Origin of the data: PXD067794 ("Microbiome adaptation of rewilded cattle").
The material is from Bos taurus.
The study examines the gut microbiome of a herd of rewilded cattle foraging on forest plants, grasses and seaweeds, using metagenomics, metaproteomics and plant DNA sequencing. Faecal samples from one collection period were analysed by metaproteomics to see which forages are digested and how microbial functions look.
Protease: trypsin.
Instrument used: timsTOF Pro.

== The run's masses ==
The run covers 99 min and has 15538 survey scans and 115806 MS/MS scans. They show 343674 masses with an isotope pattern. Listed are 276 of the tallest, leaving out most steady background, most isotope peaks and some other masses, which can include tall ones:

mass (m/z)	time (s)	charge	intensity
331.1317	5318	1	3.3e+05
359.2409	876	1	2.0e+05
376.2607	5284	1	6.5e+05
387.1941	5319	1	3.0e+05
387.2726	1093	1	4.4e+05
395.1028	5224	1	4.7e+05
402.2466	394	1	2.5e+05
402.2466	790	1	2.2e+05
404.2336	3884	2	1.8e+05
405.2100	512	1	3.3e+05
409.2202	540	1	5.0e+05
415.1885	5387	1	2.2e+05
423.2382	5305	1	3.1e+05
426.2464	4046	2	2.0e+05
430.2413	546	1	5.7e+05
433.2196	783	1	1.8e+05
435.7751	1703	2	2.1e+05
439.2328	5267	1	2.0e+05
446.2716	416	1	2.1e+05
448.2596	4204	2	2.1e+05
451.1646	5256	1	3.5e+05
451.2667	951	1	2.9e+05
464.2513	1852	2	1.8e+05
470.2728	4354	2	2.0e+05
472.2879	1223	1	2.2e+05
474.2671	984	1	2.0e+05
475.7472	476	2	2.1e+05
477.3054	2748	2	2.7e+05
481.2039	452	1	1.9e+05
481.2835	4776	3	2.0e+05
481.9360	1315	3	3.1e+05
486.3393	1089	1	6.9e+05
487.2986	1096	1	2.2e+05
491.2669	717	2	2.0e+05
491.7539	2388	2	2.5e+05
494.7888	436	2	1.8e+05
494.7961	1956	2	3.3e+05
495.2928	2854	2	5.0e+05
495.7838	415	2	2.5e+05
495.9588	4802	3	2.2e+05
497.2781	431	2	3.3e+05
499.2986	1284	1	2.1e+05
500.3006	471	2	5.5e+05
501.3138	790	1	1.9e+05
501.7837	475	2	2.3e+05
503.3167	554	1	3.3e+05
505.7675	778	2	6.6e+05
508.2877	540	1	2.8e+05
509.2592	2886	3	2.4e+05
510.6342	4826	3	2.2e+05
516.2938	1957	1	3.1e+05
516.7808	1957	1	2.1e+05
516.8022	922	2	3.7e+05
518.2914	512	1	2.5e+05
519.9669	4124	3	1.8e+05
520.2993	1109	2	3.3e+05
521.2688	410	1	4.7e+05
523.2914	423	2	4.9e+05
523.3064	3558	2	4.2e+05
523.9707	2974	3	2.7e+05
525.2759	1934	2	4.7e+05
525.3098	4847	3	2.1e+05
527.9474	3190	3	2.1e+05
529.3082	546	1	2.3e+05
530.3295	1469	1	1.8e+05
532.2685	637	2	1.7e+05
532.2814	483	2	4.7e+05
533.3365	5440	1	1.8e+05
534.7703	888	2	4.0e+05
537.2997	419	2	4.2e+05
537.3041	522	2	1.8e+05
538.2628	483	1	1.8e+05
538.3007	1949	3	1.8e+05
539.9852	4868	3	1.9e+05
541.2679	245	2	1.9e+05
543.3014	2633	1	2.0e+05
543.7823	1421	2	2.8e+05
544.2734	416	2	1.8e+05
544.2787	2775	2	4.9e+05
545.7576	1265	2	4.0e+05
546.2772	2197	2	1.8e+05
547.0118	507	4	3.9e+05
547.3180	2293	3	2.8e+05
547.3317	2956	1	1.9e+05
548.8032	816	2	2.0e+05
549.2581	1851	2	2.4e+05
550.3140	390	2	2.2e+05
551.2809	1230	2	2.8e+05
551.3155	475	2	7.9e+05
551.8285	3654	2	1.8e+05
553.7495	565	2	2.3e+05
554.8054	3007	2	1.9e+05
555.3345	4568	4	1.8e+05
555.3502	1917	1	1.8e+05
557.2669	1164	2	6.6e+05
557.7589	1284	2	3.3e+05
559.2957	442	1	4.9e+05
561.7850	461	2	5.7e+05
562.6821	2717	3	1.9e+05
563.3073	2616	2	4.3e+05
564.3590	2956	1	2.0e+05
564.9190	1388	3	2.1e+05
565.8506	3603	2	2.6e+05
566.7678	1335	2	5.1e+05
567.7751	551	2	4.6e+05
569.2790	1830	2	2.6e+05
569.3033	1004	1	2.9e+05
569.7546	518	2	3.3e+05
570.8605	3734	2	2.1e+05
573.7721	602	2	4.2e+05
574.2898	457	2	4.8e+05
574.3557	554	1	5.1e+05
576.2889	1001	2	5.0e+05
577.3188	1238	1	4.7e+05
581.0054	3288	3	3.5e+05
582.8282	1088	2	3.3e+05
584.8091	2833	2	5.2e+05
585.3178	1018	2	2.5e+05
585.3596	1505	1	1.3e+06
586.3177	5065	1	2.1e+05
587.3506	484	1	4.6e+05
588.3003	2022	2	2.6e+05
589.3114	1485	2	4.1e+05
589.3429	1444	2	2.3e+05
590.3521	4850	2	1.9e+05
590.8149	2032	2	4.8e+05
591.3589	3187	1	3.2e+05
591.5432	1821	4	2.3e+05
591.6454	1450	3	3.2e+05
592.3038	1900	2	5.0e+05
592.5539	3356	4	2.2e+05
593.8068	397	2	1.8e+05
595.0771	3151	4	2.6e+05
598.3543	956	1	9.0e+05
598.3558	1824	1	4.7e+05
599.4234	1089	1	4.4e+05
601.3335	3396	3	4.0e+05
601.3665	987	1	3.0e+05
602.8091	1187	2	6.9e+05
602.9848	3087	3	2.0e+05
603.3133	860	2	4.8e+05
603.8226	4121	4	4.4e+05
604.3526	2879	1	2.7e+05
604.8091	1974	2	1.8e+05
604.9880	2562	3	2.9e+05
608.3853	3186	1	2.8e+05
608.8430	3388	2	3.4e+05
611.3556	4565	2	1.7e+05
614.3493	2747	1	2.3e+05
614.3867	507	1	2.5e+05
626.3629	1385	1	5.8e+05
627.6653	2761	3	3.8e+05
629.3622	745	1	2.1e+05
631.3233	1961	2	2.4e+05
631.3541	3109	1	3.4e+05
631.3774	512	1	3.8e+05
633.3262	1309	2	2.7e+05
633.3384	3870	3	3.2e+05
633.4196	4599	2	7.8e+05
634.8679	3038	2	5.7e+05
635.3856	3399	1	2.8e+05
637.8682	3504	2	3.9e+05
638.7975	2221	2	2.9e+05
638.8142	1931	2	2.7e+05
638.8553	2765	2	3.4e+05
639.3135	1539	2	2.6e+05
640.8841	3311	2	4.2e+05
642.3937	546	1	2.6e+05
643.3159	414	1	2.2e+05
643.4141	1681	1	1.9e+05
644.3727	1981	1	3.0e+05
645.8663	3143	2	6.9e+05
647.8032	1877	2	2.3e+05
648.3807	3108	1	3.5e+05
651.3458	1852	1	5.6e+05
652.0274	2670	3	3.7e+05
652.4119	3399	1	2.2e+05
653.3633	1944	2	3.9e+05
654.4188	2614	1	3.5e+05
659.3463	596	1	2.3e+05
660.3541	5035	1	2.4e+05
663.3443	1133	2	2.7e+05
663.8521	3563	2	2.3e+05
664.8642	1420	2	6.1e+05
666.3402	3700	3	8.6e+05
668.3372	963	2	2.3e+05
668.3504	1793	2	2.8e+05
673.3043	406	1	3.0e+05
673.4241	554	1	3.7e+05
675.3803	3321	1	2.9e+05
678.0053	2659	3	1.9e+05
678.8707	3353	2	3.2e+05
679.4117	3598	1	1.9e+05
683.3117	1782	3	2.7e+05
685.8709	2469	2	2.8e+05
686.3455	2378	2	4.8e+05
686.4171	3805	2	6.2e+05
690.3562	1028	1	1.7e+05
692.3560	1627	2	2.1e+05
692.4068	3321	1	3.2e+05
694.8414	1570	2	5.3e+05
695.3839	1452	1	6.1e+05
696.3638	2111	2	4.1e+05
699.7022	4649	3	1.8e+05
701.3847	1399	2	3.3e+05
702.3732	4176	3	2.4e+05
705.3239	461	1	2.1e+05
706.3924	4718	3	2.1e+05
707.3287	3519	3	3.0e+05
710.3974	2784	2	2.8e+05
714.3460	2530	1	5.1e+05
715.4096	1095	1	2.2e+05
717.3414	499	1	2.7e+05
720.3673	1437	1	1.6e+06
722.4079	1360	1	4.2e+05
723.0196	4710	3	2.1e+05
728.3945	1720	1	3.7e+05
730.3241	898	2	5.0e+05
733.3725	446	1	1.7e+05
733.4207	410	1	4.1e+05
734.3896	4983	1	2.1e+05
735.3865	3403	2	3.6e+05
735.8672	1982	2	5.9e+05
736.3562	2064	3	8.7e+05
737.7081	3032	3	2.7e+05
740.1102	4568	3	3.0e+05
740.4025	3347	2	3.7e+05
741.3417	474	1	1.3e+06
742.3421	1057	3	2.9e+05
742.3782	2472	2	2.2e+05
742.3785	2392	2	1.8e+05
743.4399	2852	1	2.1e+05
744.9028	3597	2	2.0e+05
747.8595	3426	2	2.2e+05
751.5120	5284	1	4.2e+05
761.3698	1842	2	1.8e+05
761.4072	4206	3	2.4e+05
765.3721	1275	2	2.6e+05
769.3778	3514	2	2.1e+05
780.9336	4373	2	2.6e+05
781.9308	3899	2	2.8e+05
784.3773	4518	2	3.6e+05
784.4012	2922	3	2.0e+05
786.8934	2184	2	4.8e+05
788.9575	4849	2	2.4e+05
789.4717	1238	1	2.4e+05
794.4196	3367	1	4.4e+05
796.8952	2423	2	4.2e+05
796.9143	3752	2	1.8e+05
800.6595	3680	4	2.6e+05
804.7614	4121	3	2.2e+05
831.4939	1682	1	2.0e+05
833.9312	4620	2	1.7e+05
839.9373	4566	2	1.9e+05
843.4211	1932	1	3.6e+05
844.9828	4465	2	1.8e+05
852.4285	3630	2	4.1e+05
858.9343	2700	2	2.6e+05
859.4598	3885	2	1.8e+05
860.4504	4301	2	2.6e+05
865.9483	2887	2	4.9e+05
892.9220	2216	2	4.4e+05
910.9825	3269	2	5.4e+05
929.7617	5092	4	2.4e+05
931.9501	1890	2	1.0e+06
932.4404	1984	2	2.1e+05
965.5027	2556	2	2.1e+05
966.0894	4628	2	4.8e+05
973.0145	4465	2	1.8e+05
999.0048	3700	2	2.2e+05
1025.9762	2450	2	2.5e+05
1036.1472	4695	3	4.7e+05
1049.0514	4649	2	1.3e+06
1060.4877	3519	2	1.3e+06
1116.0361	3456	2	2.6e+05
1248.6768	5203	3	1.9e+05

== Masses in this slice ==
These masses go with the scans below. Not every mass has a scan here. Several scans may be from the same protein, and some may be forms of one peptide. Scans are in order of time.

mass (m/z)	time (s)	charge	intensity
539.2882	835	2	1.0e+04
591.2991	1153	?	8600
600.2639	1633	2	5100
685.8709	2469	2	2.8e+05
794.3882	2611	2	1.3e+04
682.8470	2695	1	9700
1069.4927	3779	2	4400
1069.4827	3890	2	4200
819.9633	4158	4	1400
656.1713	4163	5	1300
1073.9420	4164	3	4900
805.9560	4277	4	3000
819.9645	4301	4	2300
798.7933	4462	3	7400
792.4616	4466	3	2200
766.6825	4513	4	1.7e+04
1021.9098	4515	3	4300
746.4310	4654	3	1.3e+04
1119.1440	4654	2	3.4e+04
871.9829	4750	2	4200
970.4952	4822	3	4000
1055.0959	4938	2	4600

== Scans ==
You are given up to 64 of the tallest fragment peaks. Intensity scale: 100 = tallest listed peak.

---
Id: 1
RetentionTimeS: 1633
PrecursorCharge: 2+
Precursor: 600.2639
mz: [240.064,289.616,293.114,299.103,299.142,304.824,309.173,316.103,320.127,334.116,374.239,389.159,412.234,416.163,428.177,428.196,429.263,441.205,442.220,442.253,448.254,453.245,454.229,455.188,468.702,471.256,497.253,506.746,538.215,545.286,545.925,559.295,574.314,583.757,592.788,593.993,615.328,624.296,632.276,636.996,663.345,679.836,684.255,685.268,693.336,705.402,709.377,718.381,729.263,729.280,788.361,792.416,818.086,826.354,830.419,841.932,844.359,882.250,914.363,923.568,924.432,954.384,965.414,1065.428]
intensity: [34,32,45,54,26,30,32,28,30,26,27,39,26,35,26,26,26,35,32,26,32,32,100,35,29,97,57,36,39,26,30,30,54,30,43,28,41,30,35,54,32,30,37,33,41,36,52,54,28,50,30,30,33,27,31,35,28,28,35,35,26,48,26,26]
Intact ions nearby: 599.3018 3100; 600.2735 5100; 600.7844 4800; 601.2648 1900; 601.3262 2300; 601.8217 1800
Matched peaks:
| m/z | ion |
|---|---|
| 453.245 | y4-18 |
| 454.229 | y4-17 |
| 471.256 | y4 |
| 729.280 | b6 |
| 954.384 | b8 |
| 965.414 | y8 |
| 1065.428 | b9-17 |
Match: AYYEDSPQQV, about even, 55%; else another sequence or form, about even, 45%
Source protein: Complement C3 (C3, Q2UVX4), if the peptide is right

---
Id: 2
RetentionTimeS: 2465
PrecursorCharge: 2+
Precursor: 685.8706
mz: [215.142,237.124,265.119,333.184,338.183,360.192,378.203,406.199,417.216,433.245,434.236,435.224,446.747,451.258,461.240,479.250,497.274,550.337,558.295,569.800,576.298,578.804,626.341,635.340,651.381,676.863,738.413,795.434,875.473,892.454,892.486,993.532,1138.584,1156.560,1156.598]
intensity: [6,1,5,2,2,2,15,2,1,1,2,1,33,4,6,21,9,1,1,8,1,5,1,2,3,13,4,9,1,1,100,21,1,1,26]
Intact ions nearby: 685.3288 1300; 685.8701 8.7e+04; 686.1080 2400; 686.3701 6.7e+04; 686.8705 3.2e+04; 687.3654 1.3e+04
Matched peaks:
| m/z | ion |
|---|---|
| 215.142 | b2 |
| 237.124 | internal YT-28 |
| 265.119 | internal YT |
| 338.183 | y2 |
| 360.192 | b3-18 |
| 378.203 | b3 |
| 434.236 | y3-17 |
| 446.747 | y8^2 |
| 451.258 | y3 |
| 461.240 | b4-18 |
| 479.250 | b4 |
| 497.274 | y9^2 |
| 550.337 | y4 |
| 558.295 | b5-18 |
| 569.800 | y10-18^2 |
| 576.298 | b5 |
| 578.804 | y10^2 |
| 626.341 | y11-18^2 |
| 635.340 | y11^2 |
| 651.381 | y5 |
| 676.863 | parent-18^2 |
| 738.413 | y6 |
| 795.434 | y7 |
| 875.473 | y8-17 |
| 892.486 | y8 |
| 993.532 | y9 |
| 1138.584 | y10-18 |
| 1156.598 | y10 |
Match: TIYTPGSTVLYR, almost certain, 99%
Source protein: Complement C3 (C3, Q2UVX4)

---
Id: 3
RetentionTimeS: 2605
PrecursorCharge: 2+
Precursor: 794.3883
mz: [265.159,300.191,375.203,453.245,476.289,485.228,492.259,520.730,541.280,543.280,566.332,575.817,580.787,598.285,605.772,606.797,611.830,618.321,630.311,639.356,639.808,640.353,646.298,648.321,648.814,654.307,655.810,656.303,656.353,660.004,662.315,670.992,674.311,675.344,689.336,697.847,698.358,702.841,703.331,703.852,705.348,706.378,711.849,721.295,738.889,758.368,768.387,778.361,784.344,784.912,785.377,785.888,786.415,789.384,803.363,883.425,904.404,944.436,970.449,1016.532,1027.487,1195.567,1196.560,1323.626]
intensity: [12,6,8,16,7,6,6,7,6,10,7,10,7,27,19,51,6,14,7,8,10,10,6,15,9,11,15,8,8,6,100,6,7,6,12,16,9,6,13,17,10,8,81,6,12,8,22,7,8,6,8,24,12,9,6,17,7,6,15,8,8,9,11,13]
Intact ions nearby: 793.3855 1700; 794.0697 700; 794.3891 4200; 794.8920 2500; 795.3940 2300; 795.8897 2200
Matched peaks:
| m/z | ion |
|---|---|
| 265.159 | y2 |
| 375.203 | y3-18 |
| 453.245 | internal PQQV |
| 476.289 | b4 |
| 598.285 | b10^2 |
| 618.321 | y5 |
| 639.356 | b5 |
| 662.315 | b11^2 |
| 702.841 | b12-18^2 |
| 703.331 | b12-17^2 |
| 705.348 | y6 |
| 711.849 | b12^2 |
| 768.387 | b6 |
| 785.377 | parent-18^2 |
| 785.888 | parent-17^2 |
| 803.363 | y7-17 |
| 883.425 | b7 |
| 970.449 | b8 |
| 1195.567 | b10 |
| 1196.560 | b10 M+1 |
| 1323.626 | b11 |
Match: IKAYYEDSPQQVF, almost certain, 99%
Source protein: Complement C3 (C3, Q2UVX4)

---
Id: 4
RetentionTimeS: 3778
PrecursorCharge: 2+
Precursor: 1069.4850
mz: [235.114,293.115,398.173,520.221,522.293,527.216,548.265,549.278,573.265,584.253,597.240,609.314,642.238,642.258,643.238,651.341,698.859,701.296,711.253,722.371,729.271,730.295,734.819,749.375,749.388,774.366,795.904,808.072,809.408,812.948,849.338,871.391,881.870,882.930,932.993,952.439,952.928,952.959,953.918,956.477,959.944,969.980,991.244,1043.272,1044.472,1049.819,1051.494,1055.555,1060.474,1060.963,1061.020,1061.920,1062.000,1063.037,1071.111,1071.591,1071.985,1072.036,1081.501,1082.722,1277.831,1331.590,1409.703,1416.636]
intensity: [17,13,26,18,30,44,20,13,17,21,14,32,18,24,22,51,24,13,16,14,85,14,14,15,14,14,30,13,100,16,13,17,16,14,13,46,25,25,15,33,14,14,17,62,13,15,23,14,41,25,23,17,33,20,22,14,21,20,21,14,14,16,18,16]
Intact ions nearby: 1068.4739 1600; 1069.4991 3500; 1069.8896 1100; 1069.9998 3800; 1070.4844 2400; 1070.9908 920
Matched peaks:
| m/z | ion |
|---|---|
| 398.173 | b3 |
| 522.293 | y4 |
| 527.216 | b4 |
| 642.238 | b5 |
| 651.341 | y5 |
| 722.371 | y6 |
| 729.271 | b6 |
| 809.408 | y7 |
| 952.439 | y16^2 |
| 956.477 | y8 |
| 1055.555 | y9 |
| 1060.474 | parent-18^2 |
| 1060.963 | parent-17^2 |
| 1409.703 | y12 |
Match: AYYEDSPQQ[Deamidated]VFSAEFEVK, about even, 55%; else AYYEDSPQ[Deamidated]QVFSAEFEVK, about even, 40%
The doubt is over which residue is modified.
Source protein: Complement C3 (C3, Q2UVX4)

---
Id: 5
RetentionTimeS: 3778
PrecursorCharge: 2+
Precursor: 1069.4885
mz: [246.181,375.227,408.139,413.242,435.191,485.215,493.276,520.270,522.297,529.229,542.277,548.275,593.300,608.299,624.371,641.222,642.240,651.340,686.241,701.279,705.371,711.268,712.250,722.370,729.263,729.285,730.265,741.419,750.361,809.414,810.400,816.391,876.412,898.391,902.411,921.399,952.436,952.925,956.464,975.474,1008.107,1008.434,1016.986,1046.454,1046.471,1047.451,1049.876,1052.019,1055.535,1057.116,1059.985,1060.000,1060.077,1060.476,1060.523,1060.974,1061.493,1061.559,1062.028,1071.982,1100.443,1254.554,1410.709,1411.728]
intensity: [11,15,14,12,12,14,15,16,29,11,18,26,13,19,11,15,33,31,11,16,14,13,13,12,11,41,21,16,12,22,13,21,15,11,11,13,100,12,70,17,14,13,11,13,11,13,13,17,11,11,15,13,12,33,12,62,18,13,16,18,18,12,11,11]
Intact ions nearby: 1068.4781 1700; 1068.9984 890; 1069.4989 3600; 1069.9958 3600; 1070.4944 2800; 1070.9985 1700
Matched peaks:
| m/z | ion |
|---|---|
| 246.181 | y2 |
| 375.227 | y3 |
| 408.139 | internal YED |
| 522.297 | y4 |
| 642.240 | b5 |
| 651.340 | y5 |
| 701.279 | a6 |
| 711.268 | b6-18 |
| 722.370 | y6 |
| 729.263 | b6 |
| 730.265 | b6 M+1 |
| 809.414 | y7 |
| 956.464 | y8 |
| 1055.535 | y9 |
| 1059.985 | parent-18^2 |
| 1060.476 | parent-17^2 |
| 1060.974 | parent-17^2 M+1 |
Match: AYYEDSPQQVFSAEFEVK with an M+1 precursor, about even, 45%; else AYYEDSPQ[Deamidated]QVFSAEFEVK, less likely, 25%; else AYYEDSPQQ[Deamidated]VFSAEFEVK, less likely, 20%
Source protein: Complement C3 (C3, Q2UVX4)

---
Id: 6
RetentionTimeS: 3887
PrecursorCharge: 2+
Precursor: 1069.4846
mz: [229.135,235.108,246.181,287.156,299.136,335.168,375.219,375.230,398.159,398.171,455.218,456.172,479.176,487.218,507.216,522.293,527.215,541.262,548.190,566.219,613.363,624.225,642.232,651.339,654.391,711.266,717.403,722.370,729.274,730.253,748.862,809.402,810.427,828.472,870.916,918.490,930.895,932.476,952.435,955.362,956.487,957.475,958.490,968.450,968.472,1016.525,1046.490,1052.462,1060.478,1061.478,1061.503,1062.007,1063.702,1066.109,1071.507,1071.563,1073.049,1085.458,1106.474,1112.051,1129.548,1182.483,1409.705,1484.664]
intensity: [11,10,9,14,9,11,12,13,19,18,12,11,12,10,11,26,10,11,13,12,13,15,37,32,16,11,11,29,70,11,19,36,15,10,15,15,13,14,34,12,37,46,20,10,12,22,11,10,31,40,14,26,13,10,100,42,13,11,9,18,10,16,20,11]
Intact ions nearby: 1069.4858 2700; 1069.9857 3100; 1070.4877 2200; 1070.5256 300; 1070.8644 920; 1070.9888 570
Matched peaks:
| m/z | ion |
|---|---|
| 235.108 | b2 |
| 246.181 | y2 |
| 375.219 | y3 |
| 398.171 | b3 |
| 522.293 | y4 |
| 527.215 | b4 |
| 624.225 | b5-18 |
| 642.232 | b5 |
| 651.339 | y5 |
| 711.266 | b6-18 |
| 722.370 | y6 |
| 729.274 | b6 |
| 748.862 | y13^2 |
| 809.402 | y7 |
| 870.916 | y15^2 |
| 952.435 | y16^2 |
| 955.362 | b8 |
| 956.487 | y8 |
| 1060.478 | parent-18^2 |
| 1182.483 | b10 |
| 1409.705 | y12 |
Match: AYYEDSPQ[Deamidated]QVFSAEFEVK, more likely than not, 65%; else AYYEDSPQQ[Deamidated]VFSAEFEVK, less likely, 30%
The doubt is over which residue is modified.
Source protein: Complement C3 (C3, Q2UVX4)

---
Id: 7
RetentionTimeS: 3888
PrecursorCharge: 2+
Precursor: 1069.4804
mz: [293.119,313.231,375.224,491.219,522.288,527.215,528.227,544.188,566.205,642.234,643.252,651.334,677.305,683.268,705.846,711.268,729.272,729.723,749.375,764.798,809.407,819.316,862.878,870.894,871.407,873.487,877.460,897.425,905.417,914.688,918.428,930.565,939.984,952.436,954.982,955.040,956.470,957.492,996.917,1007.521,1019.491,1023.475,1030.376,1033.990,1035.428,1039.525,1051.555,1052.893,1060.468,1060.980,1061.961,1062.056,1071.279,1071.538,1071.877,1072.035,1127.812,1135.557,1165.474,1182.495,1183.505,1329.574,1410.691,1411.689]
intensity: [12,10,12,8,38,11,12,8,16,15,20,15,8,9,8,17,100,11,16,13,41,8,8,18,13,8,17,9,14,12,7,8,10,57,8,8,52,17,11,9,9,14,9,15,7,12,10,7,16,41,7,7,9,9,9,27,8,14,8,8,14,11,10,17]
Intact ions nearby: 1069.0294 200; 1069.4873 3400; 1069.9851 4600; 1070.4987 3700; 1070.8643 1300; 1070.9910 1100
Matched peaks:
| m/z | ion |
|---|---|
| 375.224 | y3 |
| 522.288 | y4 |
| 527.215 | b4 |
| 642.234 | b5 |
| 651.334 | y5 |
| 711.268 | b6-18 |
| 729.272 | b6 |
| 809.407 | y7 |
| 870.894 | y15^2 |
| 952.436 | y16^2 |
| 956.470 | y8 |
| 1060.468 | parent-18^2 |
| 1060.980 | parent-17^2 |
| 1165.474 | b10-17 |
| 1182.495 | b10 |
| 1329.574 | b11 |
Match: AYYEDSPQ[Deamidated]QVFSAEFEVK, more likely than not, 65%; else AYYEDSPQQ[Deamidated]VFSAEFEVK, less likely, 35%
The doubt is over which residue is modified.
Source protein: Complement C3 (C3, Q2UVX4)

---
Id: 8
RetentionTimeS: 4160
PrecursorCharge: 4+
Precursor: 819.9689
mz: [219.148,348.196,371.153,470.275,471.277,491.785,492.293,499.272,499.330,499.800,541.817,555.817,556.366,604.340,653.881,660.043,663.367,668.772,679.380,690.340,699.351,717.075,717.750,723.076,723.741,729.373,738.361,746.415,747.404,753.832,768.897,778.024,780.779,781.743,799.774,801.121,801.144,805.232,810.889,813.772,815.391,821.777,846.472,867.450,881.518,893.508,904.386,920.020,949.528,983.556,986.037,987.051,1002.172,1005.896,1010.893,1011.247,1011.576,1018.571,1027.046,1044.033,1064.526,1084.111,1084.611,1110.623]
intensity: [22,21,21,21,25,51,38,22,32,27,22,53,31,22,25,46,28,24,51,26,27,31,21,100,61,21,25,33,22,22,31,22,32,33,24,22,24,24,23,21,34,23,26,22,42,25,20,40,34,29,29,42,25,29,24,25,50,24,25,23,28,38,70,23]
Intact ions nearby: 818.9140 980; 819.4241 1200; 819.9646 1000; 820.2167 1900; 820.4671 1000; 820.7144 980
Matched peaks:
| m/z | ion |
|---|---|
| 219.148 | a2 |
| 348.196 | b3 |
| 371.153 | internal TPDG |
| 491.785 | y9^2 |
| 499.272 | b8^2 |
| 499.330 | y4 |
| 555.817 | b9^2 |
| 604.340 | b10^2 |
| 653.881 | b11^2 |
| 663.367 | y12^2 |
| 723.076 | y20^3 |
| 738.361 | b6-18 |
| 746.415 | b13^2 |
| 846.472 | b15^2 |
| 867.450 | b7-17 |
| 881.518 | y8 |
| 893.508 | y16^2 |
| 920.020 | b16^2 |
| 986.037 | y18^2 |
| 1010.893 | y27^3 |
| 1018.571 | b18-17^2 |
| 1027.046 | y19-17^2 |
| 1084.111 | y20^2 |
| 1084.611 | y20^2 M+1 |
| 1110.623 | b9 |
Match: VFTVDH[Carbamidomethyl]KLLPVGQTVFITIETPDGIPVKR, less likely, 30%; else VFTVDHK[Carbamidomethyl]LLPVGQTVFITIETPDGIPVKR, less likely, 25%; else [Carbamidomethyl]-VFTVDHKLLPVGQTVFITIETPDGIPVKR, less likely, 10%; else VFTVD[Carbamidomethyl]HKLLPVGQTVFITIETPDGIPVKR, less likely, 5%; else another sequence or form, less likely, 30%
The doubt is over which residue is modified.
Source protein: Complement C3 (C3, Q2UVX4), if the peptide is right

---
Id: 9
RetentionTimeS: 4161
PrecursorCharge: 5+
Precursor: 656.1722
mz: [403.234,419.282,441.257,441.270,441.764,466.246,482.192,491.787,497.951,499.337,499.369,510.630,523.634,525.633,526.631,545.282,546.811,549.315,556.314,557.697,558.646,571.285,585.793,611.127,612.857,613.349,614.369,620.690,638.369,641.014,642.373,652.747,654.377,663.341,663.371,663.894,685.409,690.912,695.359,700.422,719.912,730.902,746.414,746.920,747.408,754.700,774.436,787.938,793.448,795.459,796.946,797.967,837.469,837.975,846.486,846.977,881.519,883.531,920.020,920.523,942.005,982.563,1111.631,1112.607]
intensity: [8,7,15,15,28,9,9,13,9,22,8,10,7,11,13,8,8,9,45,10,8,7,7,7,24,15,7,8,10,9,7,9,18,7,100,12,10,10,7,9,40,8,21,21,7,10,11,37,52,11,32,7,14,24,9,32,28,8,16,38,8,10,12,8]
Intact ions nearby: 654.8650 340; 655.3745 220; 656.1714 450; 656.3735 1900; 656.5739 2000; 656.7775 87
Matched peaks: -
Match: no confident match

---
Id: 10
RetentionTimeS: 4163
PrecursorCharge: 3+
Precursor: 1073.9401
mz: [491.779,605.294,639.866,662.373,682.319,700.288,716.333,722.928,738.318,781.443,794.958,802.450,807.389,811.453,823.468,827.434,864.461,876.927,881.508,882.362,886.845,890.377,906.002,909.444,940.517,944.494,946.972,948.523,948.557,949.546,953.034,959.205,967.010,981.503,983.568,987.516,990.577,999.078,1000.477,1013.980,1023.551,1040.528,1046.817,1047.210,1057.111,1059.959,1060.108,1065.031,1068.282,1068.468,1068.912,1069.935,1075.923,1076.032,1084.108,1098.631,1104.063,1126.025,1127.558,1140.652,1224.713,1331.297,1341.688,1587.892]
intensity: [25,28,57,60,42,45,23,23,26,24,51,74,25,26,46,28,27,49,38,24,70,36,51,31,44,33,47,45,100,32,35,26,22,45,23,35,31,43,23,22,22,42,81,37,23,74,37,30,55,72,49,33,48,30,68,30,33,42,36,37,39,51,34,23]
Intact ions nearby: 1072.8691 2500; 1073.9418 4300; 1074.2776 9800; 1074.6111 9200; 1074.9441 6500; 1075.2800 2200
Matched peaks:
| m/z | ion |
|---|---|
| 491.779 | y9^2 |
| 827.434 | b7 |
| 881.508 | y8 |
| 940.517 | b8 |
| 948.523 | y17-18^2 |
| 1068.282 | parent-17^3 |
| 1084.108 | y20^2 |
| 1140.652 | y21^2 |
| 1224.713 | y11 |
Match: VFTVDHKLLPVGQTVFITIETPDGIPVKR, about even, 60%; else another sequence or form, about even, 40%
Source protein: Complement C3 (C3, Q2UVX4), if the peptide is right

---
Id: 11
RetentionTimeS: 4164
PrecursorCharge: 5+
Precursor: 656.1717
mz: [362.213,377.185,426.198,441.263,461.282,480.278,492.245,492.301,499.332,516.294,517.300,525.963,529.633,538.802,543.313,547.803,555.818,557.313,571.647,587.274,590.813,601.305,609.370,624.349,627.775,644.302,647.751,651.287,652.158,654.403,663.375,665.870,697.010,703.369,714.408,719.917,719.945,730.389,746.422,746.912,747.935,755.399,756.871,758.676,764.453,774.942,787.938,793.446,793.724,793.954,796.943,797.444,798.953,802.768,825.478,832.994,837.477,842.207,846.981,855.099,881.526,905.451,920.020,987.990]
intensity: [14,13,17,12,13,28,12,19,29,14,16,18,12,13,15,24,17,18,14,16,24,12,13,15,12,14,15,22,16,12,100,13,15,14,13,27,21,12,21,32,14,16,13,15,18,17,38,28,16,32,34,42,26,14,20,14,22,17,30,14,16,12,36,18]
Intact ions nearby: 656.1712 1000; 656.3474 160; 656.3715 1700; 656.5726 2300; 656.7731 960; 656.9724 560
Matched peaks:
| m/z | ion |
|---|---|
| 441.263 | y8^2 |
| 480.278 | y13^3 |
| 499.332 | y4 |
| 547.803 | y10-17^2 |
| 555.818 | b9^2 |
| 601.305 | b5-18 |
| 663.375 | y12^2 |
| 719.917 | y13^2 |
| 746.422 | b13^2 |
| 787.938 | b14-18^2 |
| 793.446 | y14^2 |
| 793.954 | y14^2 M+1 |
| 796.943 | b14^2 |
| 797.444 | b14^2 M+1 |
| 837.477 | b15-18^2 |
| 881.526 | y8 |
| 920.020 | b16^2 |
Match: [Carbamidomethyl]-VFTVDHKLLPVGQTVFITIETPDGIPVKR, less likely, 20%; else VFTVDH[Carbamidomethyl]KLLPVGQTVFITIETPDGIPVKR, less likely, 10%; else VFTVDHK[Carbamidomethyl]LLPVGQTVFITIETPDGIPVKR, less likely, 5%; else another sequence or form, more likely than not, 65%
The doubt is over which residue is modified.
Source protein: Complement C3 (C3, Q2UVX4), if the peptide is right

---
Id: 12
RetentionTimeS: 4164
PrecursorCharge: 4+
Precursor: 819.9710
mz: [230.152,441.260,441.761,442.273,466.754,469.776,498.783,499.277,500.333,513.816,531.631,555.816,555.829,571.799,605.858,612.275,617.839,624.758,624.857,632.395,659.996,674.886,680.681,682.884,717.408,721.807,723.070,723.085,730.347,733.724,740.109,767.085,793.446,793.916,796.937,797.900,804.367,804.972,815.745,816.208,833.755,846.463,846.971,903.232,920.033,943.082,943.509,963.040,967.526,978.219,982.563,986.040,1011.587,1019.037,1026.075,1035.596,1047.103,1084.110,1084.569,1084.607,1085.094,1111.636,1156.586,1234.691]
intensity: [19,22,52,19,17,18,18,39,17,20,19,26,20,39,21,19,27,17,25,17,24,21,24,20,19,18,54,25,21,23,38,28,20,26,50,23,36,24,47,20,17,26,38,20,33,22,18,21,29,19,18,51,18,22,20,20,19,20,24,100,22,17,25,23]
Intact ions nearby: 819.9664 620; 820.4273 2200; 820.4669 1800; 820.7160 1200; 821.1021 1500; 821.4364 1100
Matched peaks: -
Match: not identified

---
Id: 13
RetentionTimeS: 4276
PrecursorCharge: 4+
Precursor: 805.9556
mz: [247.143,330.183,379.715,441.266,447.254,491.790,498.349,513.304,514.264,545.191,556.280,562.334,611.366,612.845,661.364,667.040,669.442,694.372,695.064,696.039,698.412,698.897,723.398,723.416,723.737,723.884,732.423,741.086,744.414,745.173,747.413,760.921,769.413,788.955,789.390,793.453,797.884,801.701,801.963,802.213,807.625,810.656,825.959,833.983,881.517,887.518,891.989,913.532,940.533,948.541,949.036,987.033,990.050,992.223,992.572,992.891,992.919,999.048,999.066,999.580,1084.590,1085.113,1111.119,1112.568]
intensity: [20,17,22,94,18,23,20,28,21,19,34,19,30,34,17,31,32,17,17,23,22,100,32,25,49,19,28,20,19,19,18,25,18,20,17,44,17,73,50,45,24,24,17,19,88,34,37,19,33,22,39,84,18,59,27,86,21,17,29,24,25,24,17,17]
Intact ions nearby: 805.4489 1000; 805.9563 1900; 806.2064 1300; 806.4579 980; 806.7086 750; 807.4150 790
Matched peaks:
| m/z | ion |
|---|---|
| 247.143 | b2 |
| 330.183 | b3-18 |
| 441.266 | y8^2 |
| 447.254 | b4 |
| 491.790 | y9^2 |
| 562.334 | y15^3 |
| 612.845 | y11^2 |
| 669.442 | y6 |
| 723.398 | y20^3 |
| 723.737 | y20^3 M+1 |
| 793.453 | y14^2 |
| 801.701 | parent-17^4 |
| 833.983 | y15-18^2 |
| 881.517 | y8 |
| 891.989 | b16^2 |
| 940.533 | b8 |
| 948.541 | b17^2 |
| 949.036 | y17-18^2 |
| 990.050 | b18-18^2 |
| 992.223 | y27^3 |
| 999.066 | b18^2 |
| 1084.590 | y20^2 |
| 1111.119 | b20-18^2 |
Match: VFTVDHKLLPVGQ[Deamidated]TVFITIETPDGIPVKR, more likely than not, 80%; else another sequence or form, less likely, 20%
Source protein: Complement C3 (C3, Q2UVX4), if the peptide is right

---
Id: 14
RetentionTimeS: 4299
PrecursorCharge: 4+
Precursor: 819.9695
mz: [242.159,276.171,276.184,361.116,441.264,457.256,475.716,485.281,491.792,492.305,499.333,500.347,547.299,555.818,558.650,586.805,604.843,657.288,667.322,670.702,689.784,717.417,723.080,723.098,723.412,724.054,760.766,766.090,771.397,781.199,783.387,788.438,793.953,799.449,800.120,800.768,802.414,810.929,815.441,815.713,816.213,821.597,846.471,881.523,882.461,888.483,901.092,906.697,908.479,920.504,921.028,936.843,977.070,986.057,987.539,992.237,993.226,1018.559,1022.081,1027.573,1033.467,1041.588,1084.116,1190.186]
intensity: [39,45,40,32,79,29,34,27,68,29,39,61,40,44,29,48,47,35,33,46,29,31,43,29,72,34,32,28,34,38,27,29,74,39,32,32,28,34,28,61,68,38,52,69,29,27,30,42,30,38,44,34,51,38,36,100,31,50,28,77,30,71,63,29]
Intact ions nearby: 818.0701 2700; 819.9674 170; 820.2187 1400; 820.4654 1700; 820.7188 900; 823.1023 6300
Matched peaks: -
Match: unidentified

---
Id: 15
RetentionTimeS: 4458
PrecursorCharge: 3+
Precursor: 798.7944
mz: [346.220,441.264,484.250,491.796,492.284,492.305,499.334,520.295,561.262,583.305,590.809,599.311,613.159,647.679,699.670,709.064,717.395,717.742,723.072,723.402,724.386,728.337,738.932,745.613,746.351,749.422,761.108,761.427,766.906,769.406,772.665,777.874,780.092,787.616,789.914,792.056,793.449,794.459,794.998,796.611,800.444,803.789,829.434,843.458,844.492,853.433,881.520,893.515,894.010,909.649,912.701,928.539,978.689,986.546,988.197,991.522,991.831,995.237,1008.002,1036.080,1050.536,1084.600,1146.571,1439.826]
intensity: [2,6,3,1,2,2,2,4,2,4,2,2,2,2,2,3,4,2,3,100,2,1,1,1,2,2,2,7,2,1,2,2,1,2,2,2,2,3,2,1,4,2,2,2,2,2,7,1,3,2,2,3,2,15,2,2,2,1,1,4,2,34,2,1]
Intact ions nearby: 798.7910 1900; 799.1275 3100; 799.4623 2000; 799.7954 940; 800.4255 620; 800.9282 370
Matched peaks:
| m/z | ion |
|---|---|
| 441.264 | y8^2 |
| 491.796 | y9^2 |
| 499.334 | y4 |
| 723.402 | y20^3 |
| 793.449 | y14^2 |
| 881.520 | y8 |
| 893.515 | y16^2 |
| 894.010 | y16^2 M+1 |
| 986.546 | y18^2 |
| 1036.080 | y19^2 |
| 1084.600 | y20^2 |
Match: LLPVGQ[Deamidated]TVFITIETPDGIPVKR, highly likely, 85%; else another sequence or form, less likely, 15%
Source protein: Complement C3 (C3, Q2UVX4)

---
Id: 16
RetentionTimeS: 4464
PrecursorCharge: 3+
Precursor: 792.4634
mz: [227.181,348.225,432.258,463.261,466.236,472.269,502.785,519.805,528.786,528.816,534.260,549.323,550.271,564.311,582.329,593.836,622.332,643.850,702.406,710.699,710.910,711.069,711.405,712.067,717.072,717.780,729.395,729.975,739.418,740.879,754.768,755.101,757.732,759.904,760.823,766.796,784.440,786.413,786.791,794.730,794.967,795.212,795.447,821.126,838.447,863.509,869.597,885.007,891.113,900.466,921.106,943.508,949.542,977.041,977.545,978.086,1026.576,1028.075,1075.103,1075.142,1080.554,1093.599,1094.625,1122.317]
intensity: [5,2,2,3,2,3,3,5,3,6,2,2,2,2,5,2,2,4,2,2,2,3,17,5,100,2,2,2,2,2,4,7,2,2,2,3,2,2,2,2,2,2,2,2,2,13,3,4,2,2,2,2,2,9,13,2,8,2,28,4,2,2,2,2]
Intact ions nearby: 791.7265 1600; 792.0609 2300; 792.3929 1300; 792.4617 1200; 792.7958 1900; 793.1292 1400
Matched peaks:
| m/z | ion |
|---|---|
| 432.258 | y8^2 |
| 710.910 | y13^2 |
| 717.072 | y20^3 |
| 754.768 | y21^3 |
| 755.101 | y21^3 M+1 |
| 784.440 | y14^2 |
| 786.791 | parent-17^3 |
| 863.509 | y8 |
| 977.041 | y18^2 |
| 977.545 | y18^2 M+1 |
| 1026.576 | y19^2 |
| 1075.103 | y20^2 |
| 1093.599 | y10 |
Match: LLPVGQTVFITIETPD[Dehydrated]GIPVKR, less likely, 35%; else another sequence or form, more likely than not, 65%
Source protein: Complement C3 (C3, Q2UVX4), if the peptide is right

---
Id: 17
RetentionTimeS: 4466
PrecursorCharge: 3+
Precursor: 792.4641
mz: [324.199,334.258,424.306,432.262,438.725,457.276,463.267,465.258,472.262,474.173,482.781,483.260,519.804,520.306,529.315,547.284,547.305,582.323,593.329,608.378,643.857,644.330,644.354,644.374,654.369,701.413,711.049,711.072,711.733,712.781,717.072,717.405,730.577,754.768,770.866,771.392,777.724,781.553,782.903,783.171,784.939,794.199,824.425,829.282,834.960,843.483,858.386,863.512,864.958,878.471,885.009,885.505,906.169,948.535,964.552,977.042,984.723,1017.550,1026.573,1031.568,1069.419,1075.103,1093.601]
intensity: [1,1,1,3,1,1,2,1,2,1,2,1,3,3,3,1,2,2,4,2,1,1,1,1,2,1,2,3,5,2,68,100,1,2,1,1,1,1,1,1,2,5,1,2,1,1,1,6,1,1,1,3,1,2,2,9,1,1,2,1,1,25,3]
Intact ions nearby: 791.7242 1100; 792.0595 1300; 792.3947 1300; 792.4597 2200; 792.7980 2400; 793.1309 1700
Matched peaks:
| m/z | ion |
|---|---|
| 432.262 | y8^2 |
| 482.781 | y9^2 |
| 547.305 | y10^2 |
| 608.378 | b6 |
| 654.369 | y12^2 |
| 717.072 | y20^3 |
| 717.405 | y20^3 M+1 |
| 754.768 | y21^3 |
| 863.512 | y8 |
| 948.535 | y17^2 |
| 964.552 | y9 |
| 977.042 | y18^2 |
| 1026.573 | y19^2 |
| 1075.103 | y20^2 |
| 1093.601 | y10 |
Match: LLPVGQTVFITIETPD[Dehydrated]GIPVKR, less likely, 35%; else another sequence or form, more likely than not, 65%
Source protein: Complement C3 (C3, Q2UVX4), if the peptide is right

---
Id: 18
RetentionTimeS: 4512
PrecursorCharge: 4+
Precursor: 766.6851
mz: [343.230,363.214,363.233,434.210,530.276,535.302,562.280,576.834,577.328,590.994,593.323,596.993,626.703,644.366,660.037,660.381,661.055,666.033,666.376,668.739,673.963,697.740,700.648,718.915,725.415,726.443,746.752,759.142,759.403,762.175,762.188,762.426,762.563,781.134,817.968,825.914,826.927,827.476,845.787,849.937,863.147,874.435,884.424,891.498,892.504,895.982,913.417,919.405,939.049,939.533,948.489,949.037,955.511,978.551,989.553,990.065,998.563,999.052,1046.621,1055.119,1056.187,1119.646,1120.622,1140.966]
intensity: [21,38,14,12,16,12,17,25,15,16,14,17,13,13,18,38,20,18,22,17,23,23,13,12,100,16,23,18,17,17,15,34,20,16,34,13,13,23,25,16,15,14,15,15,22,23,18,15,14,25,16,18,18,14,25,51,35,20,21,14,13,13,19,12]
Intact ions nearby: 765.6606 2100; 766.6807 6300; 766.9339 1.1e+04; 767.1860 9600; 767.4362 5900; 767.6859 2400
Matched peaks:
| m/z | ion |
|---|---|
| 343.230 | y3 |
| 363.214 | y7^2 |
| 562.280 | b5 |
| 725.415 | y7 |
| 746.752 | b20^3 |
| 762.175 | parent-18^4 |
| 762.426 | parent-17^4 |
| 817.968 | b15^2 |
| 891.498 | b16^2 |
| 939.049 | b17-18^2 |
| 939.533 | b17-17^2 |
| 949.037 | y18-17^2 |
| 955.511 | y9 |
| 989.553 | b18-18^2 |
| 990.065 | b18-17^2 |
| 998.563 | b18^2 |
| 1055.119 | b19^2 |
| 1119.646 | b20^2 |
Match: VFTVDHKLLPVGQTVFITIETPDGIPVK, highly likely, 90%
Source protein: Complement C3 (C3, Q2UVX4)

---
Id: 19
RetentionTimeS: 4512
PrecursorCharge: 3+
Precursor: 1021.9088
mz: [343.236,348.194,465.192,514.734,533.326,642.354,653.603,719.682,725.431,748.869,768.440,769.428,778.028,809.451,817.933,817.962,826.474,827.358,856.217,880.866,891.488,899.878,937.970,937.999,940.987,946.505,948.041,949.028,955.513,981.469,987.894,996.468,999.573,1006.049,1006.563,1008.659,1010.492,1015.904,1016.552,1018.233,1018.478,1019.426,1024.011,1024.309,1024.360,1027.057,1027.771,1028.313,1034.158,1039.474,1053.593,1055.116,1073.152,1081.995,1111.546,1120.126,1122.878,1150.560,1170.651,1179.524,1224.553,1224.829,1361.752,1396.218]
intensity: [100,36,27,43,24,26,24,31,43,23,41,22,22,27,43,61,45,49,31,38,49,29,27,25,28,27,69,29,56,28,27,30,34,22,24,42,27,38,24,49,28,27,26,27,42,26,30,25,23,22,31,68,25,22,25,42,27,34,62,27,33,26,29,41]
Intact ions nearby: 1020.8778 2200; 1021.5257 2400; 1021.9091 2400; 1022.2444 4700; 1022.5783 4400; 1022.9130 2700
The same neutral mass as scan 18, in a different charge state and at about the same time. Shared peaks include that scan's b15^2, b16^2, b19^2, y3, y7 and y9.
Matched peaks:
| m/z | ion |
|---|---|
| 343.236 | y3 |
| 348.194 | b3 |
| 725.431 | y7 |
| 768.440 | b14^2 |
| 809.451 | y8-17 |
| 817.962 | b15^2 |
| 826.474 | y8 |
| 891.488 | b16^2 |
| 948.041 | b17^2 |
| 949.028 | y18-17^2 |
| 955.513 | y9 |
| 1006.049 | y19^2 |
| 1015.904 | parent-18^3 |
| 1053.593 | b9 |
| 1055.116 | b19^2 |
Match: VFTVDHKLLPVGQTVFITIETPDGIPVK, highly likely, 90%
Source protein: Complement C3 (C3, Q2UVX4)

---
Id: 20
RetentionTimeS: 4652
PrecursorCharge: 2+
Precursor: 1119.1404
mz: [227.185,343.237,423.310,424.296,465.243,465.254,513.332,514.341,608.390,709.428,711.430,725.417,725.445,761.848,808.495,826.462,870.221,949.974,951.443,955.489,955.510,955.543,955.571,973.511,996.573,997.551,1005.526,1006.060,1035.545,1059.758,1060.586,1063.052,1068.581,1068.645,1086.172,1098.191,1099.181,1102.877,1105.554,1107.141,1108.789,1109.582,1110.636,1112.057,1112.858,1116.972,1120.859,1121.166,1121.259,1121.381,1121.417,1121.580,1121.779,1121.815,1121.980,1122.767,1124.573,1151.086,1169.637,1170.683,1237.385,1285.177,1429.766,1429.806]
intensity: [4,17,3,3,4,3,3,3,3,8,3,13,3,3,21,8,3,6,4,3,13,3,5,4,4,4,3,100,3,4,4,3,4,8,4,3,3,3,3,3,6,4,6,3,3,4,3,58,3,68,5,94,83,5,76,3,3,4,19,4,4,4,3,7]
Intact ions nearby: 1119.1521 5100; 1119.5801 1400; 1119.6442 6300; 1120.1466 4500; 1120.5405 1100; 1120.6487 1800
Relative to scan 19, this peptide measures about 826.44 Da lighter. The peaks in common include scan 19's y3, y7, y8, y9 and y19^2.
Matched peaks:
| m/z | ion |
|---|---|
| 343.237 | y3 |
| 513.332 | y5 |
| 709.428 | b7 |
| 725.417 | y7 |
| 808.495 | b8 |
| 826.462 | y8 |
| 955.510 | y9 |
| 955.571 | b9 |
| 997.551 | y19-17^2 |
| 1006.060 | y19^2 |
| 1068.581 | y10 |
| 1068.645 | b10 |
| 1110.636 | parent-17^2 |
| 1169.637 | y11 |
| 1429.806 | y13 |
Match: LLPVGQTVFITIETPDGIPVK, almost certain, 99%
Source protein: Complement C3 (C3, Q2UVX4)

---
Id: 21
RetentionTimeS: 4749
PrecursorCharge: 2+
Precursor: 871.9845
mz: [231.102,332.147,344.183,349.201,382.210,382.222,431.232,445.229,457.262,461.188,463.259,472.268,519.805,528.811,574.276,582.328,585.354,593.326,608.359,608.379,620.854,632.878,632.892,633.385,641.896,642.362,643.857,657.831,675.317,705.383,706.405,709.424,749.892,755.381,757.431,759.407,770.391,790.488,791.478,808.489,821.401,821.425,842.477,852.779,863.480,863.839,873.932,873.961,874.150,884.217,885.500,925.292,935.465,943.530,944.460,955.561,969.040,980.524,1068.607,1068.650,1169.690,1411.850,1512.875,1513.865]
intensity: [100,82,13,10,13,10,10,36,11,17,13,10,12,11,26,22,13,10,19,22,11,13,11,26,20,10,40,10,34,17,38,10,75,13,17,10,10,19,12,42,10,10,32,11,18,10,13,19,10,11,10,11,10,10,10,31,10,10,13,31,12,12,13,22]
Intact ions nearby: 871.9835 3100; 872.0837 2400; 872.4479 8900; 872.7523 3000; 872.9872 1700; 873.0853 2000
Against scan 20, this peptide measures about 494.31 Da lighter. Recurring here: that scan's b7, b8, b9 and b10. Shifted by that mass: that scan's y7 to 231.102 (y2 here), y8 to 332.147 (y3 here), y9 to 461.188 (y4 here), y10 to 574.276 (y5 here), y11 to 675.317 (y6 here).
Matched peaks:
| m/z | ion |
|---|---|
| 231.102 | y2 |
| 332.147 | y3 |
| 344.183 | internal TIE |
| 382.210 | internal PVGQ |
| 445.229 | internal TIET |
| 457.262 | internal ITIE |
| 461.188 | y4 |
| 574.276 | y5 |
| 582.328 | internal PVGQTV |
| 608.379 | b6 |
| 675.317 | y6 |
| 709.424 | b7 |
| 770.391 | y7-18 |
| 790.488 | b8-18 |
| 791.478 | b8-17 |
| 808.489 | b8 |
| 863.480 | parent-17^2 |
| 935.465 | y8 |
| 955.561 | b9 |
| 1068.650 | b10 |
| 1169.690 | b11 |
| 1512.875 | b14 |
| 1513.865 | b14 M+1 |
Match: LLPVGQTVFITIETPD, almost certain, 99%
Source protein: Complement C3 (C3, Q2UVX4)

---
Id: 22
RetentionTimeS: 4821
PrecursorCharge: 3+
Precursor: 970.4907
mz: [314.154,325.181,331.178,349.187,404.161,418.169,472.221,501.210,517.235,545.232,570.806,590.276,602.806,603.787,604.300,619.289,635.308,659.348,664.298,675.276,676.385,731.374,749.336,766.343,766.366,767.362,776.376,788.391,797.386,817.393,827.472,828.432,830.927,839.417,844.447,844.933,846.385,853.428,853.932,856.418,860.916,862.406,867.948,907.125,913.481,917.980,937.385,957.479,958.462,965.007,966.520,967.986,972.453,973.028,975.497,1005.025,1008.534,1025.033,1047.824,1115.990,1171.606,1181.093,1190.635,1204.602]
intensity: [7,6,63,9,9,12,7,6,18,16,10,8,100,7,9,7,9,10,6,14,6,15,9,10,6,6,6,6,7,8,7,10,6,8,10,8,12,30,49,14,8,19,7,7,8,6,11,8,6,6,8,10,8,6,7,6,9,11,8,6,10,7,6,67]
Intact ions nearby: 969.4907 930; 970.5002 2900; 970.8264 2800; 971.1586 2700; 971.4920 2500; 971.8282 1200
Matched peaks: -
Match: unassigned

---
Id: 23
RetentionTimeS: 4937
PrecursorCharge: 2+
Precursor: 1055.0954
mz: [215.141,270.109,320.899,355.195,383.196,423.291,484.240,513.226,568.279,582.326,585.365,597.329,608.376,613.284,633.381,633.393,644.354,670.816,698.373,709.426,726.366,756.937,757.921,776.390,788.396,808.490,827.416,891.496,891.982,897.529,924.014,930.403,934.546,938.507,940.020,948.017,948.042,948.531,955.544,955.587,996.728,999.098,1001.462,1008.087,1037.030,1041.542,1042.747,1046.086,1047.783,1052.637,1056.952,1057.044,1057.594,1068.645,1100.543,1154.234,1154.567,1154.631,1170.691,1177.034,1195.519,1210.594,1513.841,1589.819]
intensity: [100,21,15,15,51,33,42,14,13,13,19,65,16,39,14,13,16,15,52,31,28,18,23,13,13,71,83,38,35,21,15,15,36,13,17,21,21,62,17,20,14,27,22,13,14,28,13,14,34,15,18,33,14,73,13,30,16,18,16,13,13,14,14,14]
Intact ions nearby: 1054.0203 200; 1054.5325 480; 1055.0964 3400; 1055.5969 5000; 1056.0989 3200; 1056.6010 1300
Against scan 20, this peptide measures about 128.09 Da lighter. Shared peaks include that scan's b7, b8 and b10. Moved by the same mass: scan 20's y3 to 215.141 (y2 here), y7 to 597.329 (y6 here), y8 to 698.373 (y7 here), y9 to 827.416 (y8 here), y11 to 1041.542 (y10 here).
Matched peaks:
| m/z | ion |
|---|---|
| 215.141 | y2 |
| 270.109 | internal PDG |
| 383.196 | internal PDGI |
| 423.291 | b4 |
| 582.326 | internal PVGQTV |
| 597.329 | y6 |
| 608.376 | b6 |
| 698.373 | y7 |
| 709.426 | b7 |
| 808.490 | b8 |
| 827.416 | y8 |
| 955.544 | b9 |
| 1041.542 | y10 |
| 1046.086 | parent-18^2 |
| 1068.645 | b10 |
| 1154.631 | y11 |
Match: LLPVGQTVFITIETPDGIPV, almost certain, 99%
Source protein: Complement C3 (C3, Q2UVX4)

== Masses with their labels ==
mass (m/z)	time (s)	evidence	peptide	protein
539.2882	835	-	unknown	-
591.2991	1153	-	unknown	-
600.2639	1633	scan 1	AYYEDSPQQV (uncertain)	C3, if the peptide is right
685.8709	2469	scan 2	TIYTPGSTVLYR	C3
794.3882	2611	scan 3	IKAYYEDSPQQVF	C3
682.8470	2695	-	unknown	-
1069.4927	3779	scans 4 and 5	AYYEDSPQQ[Deamidated]VFSAEFEVK (site uncertain)	C3
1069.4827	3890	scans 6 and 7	AYYEDSPQ[Deamidated]QVFSAEFEVK (site uncertain)	C3
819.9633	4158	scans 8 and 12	VFTVDH[Carbamidomethyl]KLLPVGQTVFITIETPDGIPVKR (only a guess)	C3, if the peptide is right
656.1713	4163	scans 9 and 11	[Carbamidomethyl]-VFTVDHKLLPVGQTVFITIETPDGIPVKR (only a guess)	C3, if the peptide is right
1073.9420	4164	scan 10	VFTVDHKLLPVGQTVFITIETPDGIPVKR (uncertain)	C3, if the peptide is right
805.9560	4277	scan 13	VFTVDHKLLPVGQ[Deamidated]TVFITIETPDGIPVKR (uncertain)	C3, if the peptide is right
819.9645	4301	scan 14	unknown	-
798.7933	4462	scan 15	LLPVGQ[Deamidated]TVFITIETPDGIPVKR	C3
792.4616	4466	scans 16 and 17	LLPVGQTVFITIETPD[Dehydrated]GIPVKR (only a guess)	C3, if the peptide is right
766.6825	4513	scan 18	VFTVDHKLLPVGQTVFITIETPDGIPVK	C3
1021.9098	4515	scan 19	VFTVDHKLLPVGQTVFITIETPDGIPVK	C3
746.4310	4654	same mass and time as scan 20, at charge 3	LLPVGQTVFITIETPDGIPVK	C3
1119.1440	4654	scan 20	LLPVGQTVFITIETPDGIPVK	C3
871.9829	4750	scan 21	LLPVGQTVFITIETPD	C3
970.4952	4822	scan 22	unknown	-
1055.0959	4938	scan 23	LLPVGQTVFITIETPDGIPV	C3

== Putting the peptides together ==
- Scans 2, 3, 4, 5, 6, 7, 15, 18, 19, 20, 21 and 23: 8 peptides of Complement C3 (C3, Q2UVX4). These scans cover residues 136-176 and 205-224 of its 1661 residues. Scans 1, 8, 10, 11, 13, 16 and 17 may belong here too.